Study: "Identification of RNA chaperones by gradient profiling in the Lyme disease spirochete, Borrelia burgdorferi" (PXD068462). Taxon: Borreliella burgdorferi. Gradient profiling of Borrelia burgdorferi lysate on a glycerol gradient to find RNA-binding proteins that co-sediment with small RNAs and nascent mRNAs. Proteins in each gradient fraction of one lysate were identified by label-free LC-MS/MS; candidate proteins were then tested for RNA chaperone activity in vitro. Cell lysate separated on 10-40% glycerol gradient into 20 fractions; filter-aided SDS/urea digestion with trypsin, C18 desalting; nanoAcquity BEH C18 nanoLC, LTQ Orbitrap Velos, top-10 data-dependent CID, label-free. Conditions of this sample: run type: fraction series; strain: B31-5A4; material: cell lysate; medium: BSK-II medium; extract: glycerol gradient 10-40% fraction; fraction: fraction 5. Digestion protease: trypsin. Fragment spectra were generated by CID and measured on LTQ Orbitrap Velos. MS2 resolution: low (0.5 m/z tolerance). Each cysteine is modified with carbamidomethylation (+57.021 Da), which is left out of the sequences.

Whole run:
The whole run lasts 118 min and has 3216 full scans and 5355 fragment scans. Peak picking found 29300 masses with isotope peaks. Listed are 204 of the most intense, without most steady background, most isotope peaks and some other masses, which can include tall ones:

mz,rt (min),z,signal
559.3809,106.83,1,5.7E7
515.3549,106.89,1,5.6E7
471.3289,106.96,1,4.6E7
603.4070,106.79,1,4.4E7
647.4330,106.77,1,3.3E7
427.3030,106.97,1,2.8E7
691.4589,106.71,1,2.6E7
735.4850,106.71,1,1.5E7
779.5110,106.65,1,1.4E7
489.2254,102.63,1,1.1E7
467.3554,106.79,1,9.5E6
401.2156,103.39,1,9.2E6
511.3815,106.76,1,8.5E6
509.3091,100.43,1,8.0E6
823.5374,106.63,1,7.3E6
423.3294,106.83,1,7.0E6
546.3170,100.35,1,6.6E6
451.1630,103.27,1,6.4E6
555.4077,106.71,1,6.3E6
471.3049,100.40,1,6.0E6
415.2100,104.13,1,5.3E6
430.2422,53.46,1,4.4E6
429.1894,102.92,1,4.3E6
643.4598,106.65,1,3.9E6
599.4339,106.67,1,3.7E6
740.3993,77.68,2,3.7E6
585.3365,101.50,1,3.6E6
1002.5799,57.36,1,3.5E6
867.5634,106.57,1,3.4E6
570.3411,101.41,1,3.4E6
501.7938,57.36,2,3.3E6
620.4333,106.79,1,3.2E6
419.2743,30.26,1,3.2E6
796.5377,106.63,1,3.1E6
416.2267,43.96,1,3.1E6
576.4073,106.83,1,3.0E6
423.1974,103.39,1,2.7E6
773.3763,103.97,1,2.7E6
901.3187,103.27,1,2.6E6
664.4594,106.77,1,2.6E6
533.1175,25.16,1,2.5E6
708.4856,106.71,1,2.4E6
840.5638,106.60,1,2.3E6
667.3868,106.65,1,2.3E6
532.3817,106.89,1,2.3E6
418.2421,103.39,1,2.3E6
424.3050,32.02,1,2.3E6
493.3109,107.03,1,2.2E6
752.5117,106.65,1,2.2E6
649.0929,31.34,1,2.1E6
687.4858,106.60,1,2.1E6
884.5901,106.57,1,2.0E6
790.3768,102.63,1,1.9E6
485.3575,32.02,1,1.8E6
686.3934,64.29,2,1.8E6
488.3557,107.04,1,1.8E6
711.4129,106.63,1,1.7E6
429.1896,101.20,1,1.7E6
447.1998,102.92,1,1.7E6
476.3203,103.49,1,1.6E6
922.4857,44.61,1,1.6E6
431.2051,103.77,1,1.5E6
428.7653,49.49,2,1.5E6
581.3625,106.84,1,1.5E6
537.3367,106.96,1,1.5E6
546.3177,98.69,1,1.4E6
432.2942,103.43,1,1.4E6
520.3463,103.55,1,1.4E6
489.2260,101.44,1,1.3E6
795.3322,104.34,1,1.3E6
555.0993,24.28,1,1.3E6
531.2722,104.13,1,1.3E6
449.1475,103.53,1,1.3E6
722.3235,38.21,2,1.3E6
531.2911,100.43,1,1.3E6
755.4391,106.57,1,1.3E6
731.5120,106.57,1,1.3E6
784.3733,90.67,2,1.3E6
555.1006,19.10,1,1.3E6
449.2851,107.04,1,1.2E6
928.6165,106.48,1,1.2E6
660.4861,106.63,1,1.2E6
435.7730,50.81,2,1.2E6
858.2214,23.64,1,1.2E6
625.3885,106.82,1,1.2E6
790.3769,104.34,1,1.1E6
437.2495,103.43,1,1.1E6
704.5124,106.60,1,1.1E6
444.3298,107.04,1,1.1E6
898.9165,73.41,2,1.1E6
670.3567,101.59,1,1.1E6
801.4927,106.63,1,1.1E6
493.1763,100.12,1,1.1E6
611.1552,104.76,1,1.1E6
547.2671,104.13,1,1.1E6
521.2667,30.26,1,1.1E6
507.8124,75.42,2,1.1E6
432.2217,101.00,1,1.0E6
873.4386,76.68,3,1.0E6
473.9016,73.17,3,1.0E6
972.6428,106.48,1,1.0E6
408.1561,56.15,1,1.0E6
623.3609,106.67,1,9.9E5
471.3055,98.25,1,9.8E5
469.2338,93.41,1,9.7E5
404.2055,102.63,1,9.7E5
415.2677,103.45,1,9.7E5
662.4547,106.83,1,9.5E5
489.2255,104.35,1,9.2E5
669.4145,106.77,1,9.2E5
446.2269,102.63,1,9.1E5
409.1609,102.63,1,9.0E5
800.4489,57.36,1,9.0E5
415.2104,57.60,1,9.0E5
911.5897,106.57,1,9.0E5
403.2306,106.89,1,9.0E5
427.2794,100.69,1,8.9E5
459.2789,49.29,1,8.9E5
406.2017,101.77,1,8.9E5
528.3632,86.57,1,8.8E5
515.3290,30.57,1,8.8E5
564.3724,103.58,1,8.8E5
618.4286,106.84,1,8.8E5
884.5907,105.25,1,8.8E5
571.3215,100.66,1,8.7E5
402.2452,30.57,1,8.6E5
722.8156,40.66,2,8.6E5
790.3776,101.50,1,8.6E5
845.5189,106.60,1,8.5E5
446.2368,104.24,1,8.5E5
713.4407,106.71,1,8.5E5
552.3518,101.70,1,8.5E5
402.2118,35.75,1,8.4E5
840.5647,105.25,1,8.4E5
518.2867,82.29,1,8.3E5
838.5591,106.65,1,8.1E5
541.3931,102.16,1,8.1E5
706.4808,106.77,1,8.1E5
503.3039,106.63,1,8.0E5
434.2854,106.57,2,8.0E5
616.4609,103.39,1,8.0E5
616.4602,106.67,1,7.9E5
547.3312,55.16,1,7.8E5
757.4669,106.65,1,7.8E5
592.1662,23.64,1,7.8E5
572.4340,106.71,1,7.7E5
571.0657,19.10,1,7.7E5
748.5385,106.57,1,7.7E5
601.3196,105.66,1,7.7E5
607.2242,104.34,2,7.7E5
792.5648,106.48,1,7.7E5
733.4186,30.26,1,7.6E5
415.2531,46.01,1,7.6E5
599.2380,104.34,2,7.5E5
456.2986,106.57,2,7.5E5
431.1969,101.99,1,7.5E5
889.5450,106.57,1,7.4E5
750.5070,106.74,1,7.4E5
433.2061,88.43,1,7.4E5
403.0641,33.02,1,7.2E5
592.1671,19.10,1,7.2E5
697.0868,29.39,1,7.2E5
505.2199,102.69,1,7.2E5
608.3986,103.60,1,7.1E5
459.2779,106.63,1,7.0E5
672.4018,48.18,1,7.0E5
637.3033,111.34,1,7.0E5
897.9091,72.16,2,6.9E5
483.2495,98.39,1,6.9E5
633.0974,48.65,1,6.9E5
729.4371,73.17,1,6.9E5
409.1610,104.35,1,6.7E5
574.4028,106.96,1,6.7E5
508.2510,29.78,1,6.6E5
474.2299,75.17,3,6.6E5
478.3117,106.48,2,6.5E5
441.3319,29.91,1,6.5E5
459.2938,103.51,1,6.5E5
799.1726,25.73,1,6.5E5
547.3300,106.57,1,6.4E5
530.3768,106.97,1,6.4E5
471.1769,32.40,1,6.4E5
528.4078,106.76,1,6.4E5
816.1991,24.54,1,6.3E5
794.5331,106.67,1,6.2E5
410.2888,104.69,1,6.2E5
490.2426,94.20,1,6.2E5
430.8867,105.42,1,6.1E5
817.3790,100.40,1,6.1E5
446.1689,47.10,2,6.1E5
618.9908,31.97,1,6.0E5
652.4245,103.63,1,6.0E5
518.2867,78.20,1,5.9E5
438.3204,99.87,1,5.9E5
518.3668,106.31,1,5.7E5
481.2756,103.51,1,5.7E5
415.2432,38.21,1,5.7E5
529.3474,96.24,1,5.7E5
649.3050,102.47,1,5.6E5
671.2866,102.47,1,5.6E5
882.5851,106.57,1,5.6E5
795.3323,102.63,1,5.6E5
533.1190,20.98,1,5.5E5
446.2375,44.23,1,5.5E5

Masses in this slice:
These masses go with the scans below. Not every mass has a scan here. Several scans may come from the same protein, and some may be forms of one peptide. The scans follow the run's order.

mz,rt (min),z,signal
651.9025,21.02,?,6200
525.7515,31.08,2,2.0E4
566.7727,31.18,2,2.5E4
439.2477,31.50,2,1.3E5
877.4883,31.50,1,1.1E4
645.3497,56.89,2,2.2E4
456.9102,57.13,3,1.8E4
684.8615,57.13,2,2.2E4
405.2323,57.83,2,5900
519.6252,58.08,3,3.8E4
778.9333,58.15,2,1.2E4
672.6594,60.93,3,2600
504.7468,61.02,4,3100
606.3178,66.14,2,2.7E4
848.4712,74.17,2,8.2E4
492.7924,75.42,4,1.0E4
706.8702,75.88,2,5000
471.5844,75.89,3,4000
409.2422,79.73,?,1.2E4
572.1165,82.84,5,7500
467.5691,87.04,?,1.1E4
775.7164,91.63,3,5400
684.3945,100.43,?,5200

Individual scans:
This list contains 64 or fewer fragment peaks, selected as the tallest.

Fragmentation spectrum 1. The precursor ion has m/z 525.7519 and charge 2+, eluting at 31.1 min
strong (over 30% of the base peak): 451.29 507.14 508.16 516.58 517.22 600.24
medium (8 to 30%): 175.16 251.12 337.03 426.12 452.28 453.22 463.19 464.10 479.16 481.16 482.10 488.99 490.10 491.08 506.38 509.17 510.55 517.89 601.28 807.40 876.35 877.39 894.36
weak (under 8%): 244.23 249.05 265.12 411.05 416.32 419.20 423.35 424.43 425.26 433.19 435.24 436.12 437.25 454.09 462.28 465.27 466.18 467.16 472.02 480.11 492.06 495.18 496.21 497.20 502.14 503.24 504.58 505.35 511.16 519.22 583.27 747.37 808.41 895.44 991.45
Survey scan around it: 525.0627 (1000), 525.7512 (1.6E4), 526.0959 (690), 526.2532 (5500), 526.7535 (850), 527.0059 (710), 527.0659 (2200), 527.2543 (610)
Peak identities: 600.24: b6, 451.29: y3, 517.22: prec-H2O²⁺, 876.35: b8, 601.28: b6 isotope, 452.28: y3 isotope, 894.36: y8, 807.40: y7, 175.16: y1, 467.16: b5-H2O, 895.44: y8 isotope, 747.37: b7, 583.27: b6-NH3, 808.41: y7 isotope, 244.23: b2, 433.19: y3-H2O
Top hit: RSPSGDFER (very high, 99%)

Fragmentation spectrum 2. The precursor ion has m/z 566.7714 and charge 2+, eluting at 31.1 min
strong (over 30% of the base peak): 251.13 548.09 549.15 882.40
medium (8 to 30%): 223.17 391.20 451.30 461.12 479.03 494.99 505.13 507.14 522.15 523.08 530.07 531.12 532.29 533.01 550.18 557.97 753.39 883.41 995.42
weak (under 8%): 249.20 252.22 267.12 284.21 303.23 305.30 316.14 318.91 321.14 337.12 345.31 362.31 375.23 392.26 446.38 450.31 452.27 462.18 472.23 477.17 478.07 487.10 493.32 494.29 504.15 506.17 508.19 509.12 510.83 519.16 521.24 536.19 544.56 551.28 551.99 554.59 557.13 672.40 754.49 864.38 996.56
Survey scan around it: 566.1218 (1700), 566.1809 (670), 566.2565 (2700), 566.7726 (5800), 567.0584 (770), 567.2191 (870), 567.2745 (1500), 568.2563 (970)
Peak identities: 882.40: y7, 251.13: b2, 883.41: y7 isotope, 557.97: prec-H2O²⁺, 753.39: y6, 461.12: y4, 223.17: a2, 995.42: y8, 362.31: b3-H2O, 996.56: y8 isotope, 864.38: y7-H2O, 754.49: y6 isotope, 672.40: b5, 462.18: y4 isotope
Top hit: HIEYETANR (high, 95%)

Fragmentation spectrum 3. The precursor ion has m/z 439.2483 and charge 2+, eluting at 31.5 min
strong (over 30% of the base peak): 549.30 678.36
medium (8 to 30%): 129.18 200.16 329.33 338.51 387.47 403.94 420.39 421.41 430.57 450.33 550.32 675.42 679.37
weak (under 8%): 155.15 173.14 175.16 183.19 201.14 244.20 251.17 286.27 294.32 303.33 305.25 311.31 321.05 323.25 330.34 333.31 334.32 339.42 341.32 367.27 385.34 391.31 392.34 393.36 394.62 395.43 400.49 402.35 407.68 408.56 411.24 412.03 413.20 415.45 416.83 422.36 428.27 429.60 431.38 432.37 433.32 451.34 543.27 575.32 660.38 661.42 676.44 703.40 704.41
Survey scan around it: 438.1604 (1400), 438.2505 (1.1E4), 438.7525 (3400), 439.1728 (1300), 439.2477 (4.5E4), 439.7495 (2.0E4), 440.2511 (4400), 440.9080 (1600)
Peak identities: 678.36: y5, 549.30: y4, 679.37: y5 isotope, 430.57: prec-H2O²⁺, 450.33: y3, 403.94: y6²⁺, 200.16: b2, 675.42: a6, 329.33: b3, 550.32: y4 isotope, 428.27: b4, 451.34: y3 isotope, 303.33: y2, 660.38: y5-H2O, 175.16: y1, 703.40: b6, 183.19: b2-NH3, 575.32: b5
Top hit: AKEVFQR (very high, 99%)

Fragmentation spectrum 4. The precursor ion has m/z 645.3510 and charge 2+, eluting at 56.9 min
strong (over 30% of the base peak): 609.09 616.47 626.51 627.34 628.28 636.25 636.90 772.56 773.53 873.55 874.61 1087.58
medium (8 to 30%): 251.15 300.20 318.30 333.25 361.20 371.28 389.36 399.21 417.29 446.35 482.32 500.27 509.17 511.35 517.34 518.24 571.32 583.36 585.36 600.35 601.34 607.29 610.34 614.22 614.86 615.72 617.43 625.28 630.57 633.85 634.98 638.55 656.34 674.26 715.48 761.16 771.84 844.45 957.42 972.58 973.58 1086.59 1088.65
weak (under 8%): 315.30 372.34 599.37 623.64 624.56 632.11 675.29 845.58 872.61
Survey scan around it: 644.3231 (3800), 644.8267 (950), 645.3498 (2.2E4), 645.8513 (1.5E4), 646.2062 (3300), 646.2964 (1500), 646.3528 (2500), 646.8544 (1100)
Peak identities: 873.55: y9, 636.25: prec-H2O²⁺, 772.56: y8, 1087.58: y11, 616.47: y6, 874.61: y9 isotope, 517.34: y5, 1088.65: y11 isotope, 399.21: b4-H2O, 417.29: b4, 446.35: y4, 1086.59: b11, 674.26: b7, 972.58: y10, 318.30: b3, 617.43: y6 isotope, 500.27: b5-H2O, 844.45: b9, 333.25: y3, 656.34: b7-H2O, 389.36: a4, 715.48: y7, 300.20: b3-H2O, 973.58: y10 isotope, 599.37: y6-NH3, 845.58: b9 isotope, 315.30: y3-H2O, 675.29: b7 isotope
Top hit: TTDVTGVVALEGK (very high, 99%)

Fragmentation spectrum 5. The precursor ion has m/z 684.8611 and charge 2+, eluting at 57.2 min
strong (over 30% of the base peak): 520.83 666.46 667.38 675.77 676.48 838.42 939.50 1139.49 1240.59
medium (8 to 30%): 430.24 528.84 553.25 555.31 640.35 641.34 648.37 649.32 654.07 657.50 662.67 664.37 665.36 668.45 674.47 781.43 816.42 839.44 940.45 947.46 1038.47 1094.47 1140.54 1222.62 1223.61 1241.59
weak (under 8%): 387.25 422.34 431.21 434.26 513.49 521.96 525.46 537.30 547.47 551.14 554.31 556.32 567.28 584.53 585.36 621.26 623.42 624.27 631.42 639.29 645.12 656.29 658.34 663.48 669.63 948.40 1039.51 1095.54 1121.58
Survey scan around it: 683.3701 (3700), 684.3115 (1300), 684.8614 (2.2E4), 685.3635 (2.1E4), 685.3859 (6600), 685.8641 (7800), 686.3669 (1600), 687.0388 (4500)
Peak identities: 675.77: prec-H2O²⁺, 1240.59: y11, 939.50: y8, 1139.49: y10, 838.42: y7, 1222.62: b11, 553.25: y4, 1241.59: y11 isotope, 1140.54: y10 isotope, 940.45: y8 isotope, 665.36: y5-NH3, 664.37: y5-H2O, 1038.47: y9, 839.44: y7 isotope, 1094.47: b10, 947.46: b9, 816.42: b8, 781.43: y6, 430.24: b4, 422.34: y3, 1095.54: b10 isotope, 948.40: b9 isotope, 554.31: y4 isotope, 1039.51: y9 isotope, 1121.58: y10-H2O
Top hit: KTTVTGVEMFQK (very high, 99%)

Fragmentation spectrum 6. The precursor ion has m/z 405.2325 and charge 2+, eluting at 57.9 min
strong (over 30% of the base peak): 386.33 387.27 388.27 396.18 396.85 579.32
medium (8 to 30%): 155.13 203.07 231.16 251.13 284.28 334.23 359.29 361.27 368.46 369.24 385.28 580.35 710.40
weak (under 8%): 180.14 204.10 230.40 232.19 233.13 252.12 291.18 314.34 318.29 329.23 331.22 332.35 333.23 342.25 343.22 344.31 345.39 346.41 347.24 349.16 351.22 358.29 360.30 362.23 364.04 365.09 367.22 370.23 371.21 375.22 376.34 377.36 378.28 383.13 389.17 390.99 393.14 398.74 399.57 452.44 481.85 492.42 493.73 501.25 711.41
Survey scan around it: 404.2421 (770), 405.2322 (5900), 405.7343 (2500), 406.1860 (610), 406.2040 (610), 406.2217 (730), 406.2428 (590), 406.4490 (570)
Peak identities: 579.32: y5, 396.18: prec-H2O²⁺, 203.07: a2, 580.35: y5 isotope, 231.16: b2, 710.40: y6, 318.29: b3, 375.22: y3-H2O, 492.42: y4, 393.14: y3, 711.41: y6 isotope
Top hit: VMSVFVK (moderate, 80%)

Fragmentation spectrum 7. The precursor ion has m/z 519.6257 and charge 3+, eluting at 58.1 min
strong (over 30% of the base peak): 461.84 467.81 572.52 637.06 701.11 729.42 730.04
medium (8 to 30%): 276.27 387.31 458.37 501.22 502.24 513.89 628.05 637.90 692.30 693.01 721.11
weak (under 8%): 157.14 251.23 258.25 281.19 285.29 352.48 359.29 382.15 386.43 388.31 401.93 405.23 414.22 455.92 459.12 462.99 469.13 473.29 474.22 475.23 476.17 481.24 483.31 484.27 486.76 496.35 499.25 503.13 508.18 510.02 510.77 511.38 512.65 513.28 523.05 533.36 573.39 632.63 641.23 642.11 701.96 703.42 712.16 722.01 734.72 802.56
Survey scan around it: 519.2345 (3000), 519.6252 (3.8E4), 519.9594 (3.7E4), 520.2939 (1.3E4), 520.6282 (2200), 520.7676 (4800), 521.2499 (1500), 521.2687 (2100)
Peak identities: 637.06: y11²⁺, 729.42: y13²⁺, 701.11: y12²⁺, 467.81: y12³⁺, 572.52: y10²⁺, 387.31: y3-H2O, 628.05: y11-H2O²⁺, 458.37: y8²⁺, 276.27: y2, 401.93: y7²⁺, 414.22: b4, 523.05: y9²⁺, 285.29: b3, 703.42: y6, 388.31: y3-H2O isotope, 405.23: y3, 533.36: y4
Top hit: VGQEVEIVGIKETR (very high, 99%)

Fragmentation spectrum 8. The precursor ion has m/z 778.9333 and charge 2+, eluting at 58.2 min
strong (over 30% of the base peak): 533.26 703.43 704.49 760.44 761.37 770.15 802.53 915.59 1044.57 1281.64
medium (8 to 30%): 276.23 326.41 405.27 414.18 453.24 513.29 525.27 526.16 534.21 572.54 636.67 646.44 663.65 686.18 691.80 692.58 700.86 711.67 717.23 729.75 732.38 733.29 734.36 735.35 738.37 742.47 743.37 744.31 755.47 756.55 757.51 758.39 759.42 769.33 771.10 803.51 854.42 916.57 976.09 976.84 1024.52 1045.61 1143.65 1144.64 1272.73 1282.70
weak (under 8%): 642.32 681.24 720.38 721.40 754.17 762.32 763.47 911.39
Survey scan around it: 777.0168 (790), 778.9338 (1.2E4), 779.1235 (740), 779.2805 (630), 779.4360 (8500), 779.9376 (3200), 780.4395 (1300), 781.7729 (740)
Same neutral mass as scan 7, at another charge and at about the same time. Shared peaks include scan 7's b4, y2, y3, y4, y6, y10²⁺ and y12²⁺.
Peak identities: 703.43: y6, 1044.57: y9, 770.15: prec-H2O²⁺, 802.53: y7, 915.59: y8, 533.26: y4, 704.49: y6 isotope, 1281.64: b12, 1143.65: y10, 1045.61: y9 isotope, 276.23: y2, 755.47: b7, 1282.70: b12 isotope, 803.51: y7 isotope, 1144.64: y10 isotope, 646.44: y5, 854.42: b8, 916.57: y8 isotope, 572.54: y10²⁺, 405.27: y3, 700.86: y12²⁺, 414.18: b4, 1272.73: y11, 1024.52: b10, 534.21: y4 isotope, 513.29: b5, 738.37: b7-NH3, 642.32: b6, 720.38: y13-H2O²⁺, 911.39: b9
Top hit: VGQEVEIVGIKETR (very high, 99%)

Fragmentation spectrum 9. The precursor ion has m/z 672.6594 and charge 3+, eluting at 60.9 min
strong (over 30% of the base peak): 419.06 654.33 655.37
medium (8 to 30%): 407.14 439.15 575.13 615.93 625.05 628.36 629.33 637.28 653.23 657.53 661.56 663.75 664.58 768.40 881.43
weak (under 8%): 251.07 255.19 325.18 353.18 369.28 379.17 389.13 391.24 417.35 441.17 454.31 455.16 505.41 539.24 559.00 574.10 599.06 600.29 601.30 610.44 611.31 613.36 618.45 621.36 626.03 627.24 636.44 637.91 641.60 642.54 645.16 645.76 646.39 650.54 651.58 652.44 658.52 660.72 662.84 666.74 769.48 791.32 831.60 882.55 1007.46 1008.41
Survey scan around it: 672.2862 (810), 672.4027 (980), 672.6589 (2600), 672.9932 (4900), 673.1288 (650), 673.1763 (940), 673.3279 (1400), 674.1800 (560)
Peak identities: 768.40: y6, 628.36: b6, 625.05: b11²⁺, 615.93: b11-H2O²⁺, 881.43: y7, 1007.46: b9, 621.36: y5, 769.48: y6 isotope, 325.18: b3-H2O, 613.36: y10²⁺, 882.55: y7 isotope, 791.32: b7, 391.24: y3, 1008.41: b9 isotope, 505.41: y8²⁺
Top hit: GERGEVYSEKLFTESER (high, 90%)

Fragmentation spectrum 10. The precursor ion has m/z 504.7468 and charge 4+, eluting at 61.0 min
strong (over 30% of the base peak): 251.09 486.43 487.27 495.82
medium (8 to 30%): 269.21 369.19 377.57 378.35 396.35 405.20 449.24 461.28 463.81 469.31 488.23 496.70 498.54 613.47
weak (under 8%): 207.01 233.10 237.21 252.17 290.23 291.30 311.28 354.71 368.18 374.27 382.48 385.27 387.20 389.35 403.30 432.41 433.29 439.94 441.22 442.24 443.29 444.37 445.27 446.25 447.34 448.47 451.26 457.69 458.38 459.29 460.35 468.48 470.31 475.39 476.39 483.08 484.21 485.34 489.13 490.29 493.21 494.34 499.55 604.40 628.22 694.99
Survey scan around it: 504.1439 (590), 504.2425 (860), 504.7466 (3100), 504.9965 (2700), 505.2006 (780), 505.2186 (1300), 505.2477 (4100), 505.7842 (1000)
Peak identities: 613.47: y10²⁺, 463.81: y11³⁺, 396.35: b7²⁺, 628.22: b6
Top hit: GERGEVYSEKLFTESER (high, 90%)

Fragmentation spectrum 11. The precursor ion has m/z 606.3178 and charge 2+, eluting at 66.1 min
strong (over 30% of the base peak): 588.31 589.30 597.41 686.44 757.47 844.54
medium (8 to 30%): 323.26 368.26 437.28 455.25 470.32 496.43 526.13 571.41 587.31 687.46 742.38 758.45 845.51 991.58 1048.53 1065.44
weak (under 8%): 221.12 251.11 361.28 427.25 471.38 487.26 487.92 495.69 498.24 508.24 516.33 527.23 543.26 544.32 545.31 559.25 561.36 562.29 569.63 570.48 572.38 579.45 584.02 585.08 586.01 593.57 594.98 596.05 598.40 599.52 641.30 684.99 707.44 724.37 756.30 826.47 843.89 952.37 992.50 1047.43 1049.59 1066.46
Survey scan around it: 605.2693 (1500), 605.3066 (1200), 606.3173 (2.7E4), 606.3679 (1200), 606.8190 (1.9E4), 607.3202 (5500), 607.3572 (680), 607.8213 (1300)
Peak identities: 597.41: prec-H2O²⁺, 844.54: y8, 686.44: y6, 757.47: y7, 496.43: y9²⁺, 845.51: y8 isotope, 470.32: y4, 571.41: y5, 687.46: y6 isotope, 526.13: b5, 1065.44: b10, 758.45: y7 isotope, 991.58: y9, 368.26: b3, 1048.53: y10, 455.25: b4, 742.38: b7, 437.28: b4-H2O, 508.24: b5-H2O, 641.30: b6, 1066.46: b10 isotope, 498.24: a5, 221.12: b2, 992.50: y9 isotope, 471.38: y4 isotope, 952.37: b9, 527.23: b5 isotope, 724.37: b7-H2O, 826.47: y8-H2O, 572.38: y5 isotope, 427.25: a4, 1049.59: y10 isotope
Top hit: YGFSADTPIIK (very high, 99%)

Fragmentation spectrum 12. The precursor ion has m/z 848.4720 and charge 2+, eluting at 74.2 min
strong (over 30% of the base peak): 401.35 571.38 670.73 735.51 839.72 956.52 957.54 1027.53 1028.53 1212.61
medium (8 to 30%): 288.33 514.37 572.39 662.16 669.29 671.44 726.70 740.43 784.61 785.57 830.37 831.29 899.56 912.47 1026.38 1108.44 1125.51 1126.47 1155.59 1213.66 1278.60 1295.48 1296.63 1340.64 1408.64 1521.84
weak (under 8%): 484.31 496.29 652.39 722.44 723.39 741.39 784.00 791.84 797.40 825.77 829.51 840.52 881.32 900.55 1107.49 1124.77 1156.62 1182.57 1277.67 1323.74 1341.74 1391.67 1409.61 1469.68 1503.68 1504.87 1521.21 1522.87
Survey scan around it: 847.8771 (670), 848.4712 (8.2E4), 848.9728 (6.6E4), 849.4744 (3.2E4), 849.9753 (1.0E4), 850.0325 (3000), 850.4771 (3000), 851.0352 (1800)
Peak identities: 956.52: y9, 1027.53: y10, 839.72: prec-H2O²⁺, 571.38: y5, 1212.61: y12, 670.73: y13²⁺, 735.51: y14²⁺, 1028.53: y10 isotope, 957.54: y9 isotope, 401.35: y3, 1125.51: b11, 1213.66: y12 isotope, 740.43: b7, 784.61: y7, 1155.59: y11, 669.29: b6, 1521.84: b15, 899.56: y8, 1126.47: b11 isotope, 1408.64: b14, 514.37: y4, 572.39: y5 isotope, 912.47: b9, 1340.64: y13, 1278.60: b13-NH3, 785.57: y7 isotope, 288.33: y2, 1108.44: b11-NH3, 1026.38: b10, 1522.87: b15 isotope, 723.39: b7-NH3, 1409.61: b14 isotope, 1156.62: y11 isotope, 722.44: b7-H2O, 484.31: b4, 1341.74: y13 isotope, 1107.49: b11-H2O, 1182.57: b12, 1391.67: b14-NH3, 1504.87: b15-NH3, 900.55: y8 isotope, 1469.68: y14, 1277.67: b13-H2O, 791.84: y15²⁺, 1503.68: b15-H2O, 741.39: b7 isotope, 797.40: b8, 1323.74: y13-NH3, 496.29: y4-H2O
Top hit: ILEQGQAGDNVGLLLR (very high, 99%)

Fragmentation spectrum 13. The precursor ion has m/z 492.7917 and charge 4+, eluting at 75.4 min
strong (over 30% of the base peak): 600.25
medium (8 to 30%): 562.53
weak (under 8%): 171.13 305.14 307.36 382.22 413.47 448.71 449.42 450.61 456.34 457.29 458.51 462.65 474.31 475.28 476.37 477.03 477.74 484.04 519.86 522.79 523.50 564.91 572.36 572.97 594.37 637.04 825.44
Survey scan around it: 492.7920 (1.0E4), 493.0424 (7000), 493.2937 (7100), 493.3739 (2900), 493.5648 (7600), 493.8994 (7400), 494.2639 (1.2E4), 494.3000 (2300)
Compared with scan 7, this peptide measures about 411.28 Da heavier. Recurring here: that scan's y9²⁺, y10²⁺ and y11²⁺.
Peak identities: 600.25: y16³⁺, 562.53: y15³⁺, 522.79: y9²⁺, 572.36: y10²⁺, 637.04: y11²⁺
Top hit: GIIKVGQEVEIVGIKETR (high, 90%)

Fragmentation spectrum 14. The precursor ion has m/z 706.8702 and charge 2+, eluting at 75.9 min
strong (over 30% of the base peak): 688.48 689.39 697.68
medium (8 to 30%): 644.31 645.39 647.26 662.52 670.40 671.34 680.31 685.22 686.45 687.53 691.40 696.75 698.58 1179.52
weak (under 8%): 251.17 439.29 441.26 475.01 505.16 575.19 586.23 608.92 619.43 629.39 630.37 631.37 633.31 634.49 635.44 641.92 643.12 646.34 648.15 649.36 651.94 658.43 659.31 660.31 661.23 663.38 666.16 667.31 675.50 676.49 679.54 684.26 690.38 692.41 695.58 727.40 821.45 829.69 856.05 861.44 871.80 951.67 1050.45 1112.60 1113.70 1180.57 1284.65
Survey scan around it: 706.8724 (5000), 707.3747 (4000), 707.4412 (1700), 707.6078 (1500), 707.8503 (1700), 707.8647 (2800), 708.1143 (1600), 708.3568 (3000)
Peak identities: 689.39: y6, 697.68: prec-H2O²⁺, 671.34: y6-H2O, 1179.52: b10, 575.19: y5, 690.38: y6 isotope, 1050.45: b9, 1180.57: b10 isotope, 821.45: b7-NH3, 1284.65: y11, 1112.60: y9
Top hit: KGDYFLNIVESK (high, 90%)

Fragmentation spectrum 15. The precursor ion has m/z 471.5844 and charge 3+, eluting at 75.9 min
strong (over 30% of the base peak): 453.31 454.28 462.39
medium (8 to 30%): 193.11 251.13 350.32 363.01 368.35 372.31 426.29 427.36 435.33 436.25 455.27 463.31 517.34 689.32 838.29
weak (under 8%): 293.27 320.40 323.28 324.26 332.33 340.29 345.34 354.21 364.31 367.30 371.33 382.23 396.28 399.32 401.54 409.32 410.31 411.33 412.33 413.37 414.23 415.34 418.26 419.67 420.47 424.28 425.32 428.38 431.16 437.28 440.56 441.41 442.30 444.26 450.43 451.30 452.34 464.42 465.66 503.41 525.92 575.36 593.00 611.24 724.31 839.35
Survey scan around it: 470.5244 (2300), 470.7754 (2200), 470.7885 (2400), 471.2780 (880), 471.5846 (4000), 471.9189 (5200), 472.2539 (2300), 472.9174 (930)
Peak identities: 462.39: y4, 363.01: y3 or b6²⁺, 436.25: a4, 463.31: y4 isotope, 838.29: b7, 689.32: y6, 611.24: b5, 724.31: b6, 575.36: y5, 839.35: b7 isotope
Top hit: KGDYFLNIVESK (very high, 98%)

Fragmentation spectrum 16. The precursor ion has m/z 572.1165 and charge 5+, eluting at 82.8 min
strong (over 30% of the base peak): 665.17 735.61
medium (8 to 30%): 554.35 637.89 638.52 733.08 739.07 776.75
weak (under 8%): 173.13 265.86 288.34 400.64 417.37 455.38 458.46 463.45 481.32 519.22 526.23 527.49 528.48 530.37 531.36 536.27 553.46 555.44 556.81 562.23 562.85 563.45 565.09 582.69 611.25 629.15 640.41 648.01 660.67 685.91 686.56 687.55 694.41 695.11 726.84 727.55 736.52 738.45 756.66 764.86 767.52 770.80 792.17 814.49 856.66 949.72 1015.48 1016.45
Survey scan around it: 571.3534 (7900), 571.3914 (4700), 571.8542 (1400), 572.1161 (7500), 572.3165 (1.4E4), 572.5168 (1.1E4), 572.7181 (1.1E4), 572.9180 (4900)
Peak identities: none
Top hit: no confident match

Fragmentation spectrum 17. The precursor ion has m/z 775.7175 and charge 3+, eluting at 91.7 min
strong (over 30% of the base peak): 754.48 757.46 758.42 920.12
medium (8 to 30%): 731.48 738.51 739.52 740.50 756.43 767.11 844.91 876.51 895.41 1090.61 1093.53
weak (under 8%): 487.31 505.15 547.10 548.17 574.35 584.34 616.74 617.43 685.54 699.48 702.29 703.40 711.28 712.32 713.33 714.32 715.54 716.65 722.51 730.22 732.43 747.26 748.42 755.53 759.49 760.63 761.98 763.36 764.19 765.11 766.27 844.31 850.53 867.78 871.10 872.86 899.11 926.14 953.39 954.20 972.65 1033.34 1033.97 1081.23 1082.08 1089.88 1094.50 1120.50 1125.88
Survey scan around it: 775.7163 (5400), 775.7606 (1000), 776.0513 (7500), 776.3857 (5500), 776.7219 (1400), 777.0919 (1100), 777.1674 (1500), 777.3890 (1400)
Peak identities: 920.12: b15²⁺, 1093.53: y9, 876.51: b7 or b14²⁺, 738.51: b12²⁺, 703.40: y6, 850.53: y7, 574.35: y5, 487.31: y4, 584.34: b5
Top hit: HSIFVYEENINEFESNLLK (very high, 99%)

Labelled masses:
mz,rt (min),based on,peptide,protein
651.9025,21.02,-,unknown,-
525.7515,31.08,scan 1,RSPSGDFER,bpuR
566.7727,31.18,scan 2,HIEYETANR,tuf
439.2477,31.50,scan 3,AKEVFQR,tuf
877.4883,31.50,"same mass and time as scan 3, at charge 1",AKEVFQR,tuf
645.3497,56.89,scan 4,TTDVTGVVALEGK,tuf
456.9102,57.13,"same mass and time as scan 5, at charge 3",KTTVTGVEMFQK,tuf
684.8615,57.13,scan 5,KTTVTGVEMFQK,tuf
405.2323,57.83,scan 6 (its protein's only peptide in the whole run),VMSVFVK (uncertain),"cheY, if the peptide is right (rests on one peptide)"
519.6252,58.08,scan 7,VGQEVEIVGIKETR,tuf
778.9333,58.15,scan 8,VGQEVEIVGIKETR,tuf
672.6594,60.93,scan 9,GERGEVYSEKLFTESER,bpuR
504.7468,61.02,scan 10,GERGEVYSEKLFTESER,bpuR
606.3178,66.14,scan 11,YGFSADTPIIK,tuf
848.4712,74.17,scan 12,ILEQGQAGDNVGLLLR,tuf
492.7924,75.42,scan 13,GIIKVGQEVEIVGIKETR,tuf
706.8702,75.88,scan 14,KGDYFLNIVESK,bpuR
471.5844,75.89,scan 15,KGDYFLNIVESK,bpuR
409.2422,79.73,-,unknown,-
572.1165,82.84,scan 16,unknown,-
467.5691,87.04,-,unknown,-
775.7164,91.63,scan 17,HSIFVYEENINEFESNLLK,bpuR
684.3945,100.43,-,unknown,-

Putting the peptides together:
- Scans 1, 9, 10, 14, 15 and 17: 4 peptides of Transcriptional/translational repressor BpuR (bpuR, O51076). These scans cover residues 2-18 and 29-68 of its 122 residues.
- Scans 2, 3, 4, 5, 7, 8, 11, 12 and 13: 8 peptides of Elongation factor Tu (tuf, P50062). These scans cover residues 2-8, 68-76, 161-171, 236-281 and 336-348 of its 394 residues.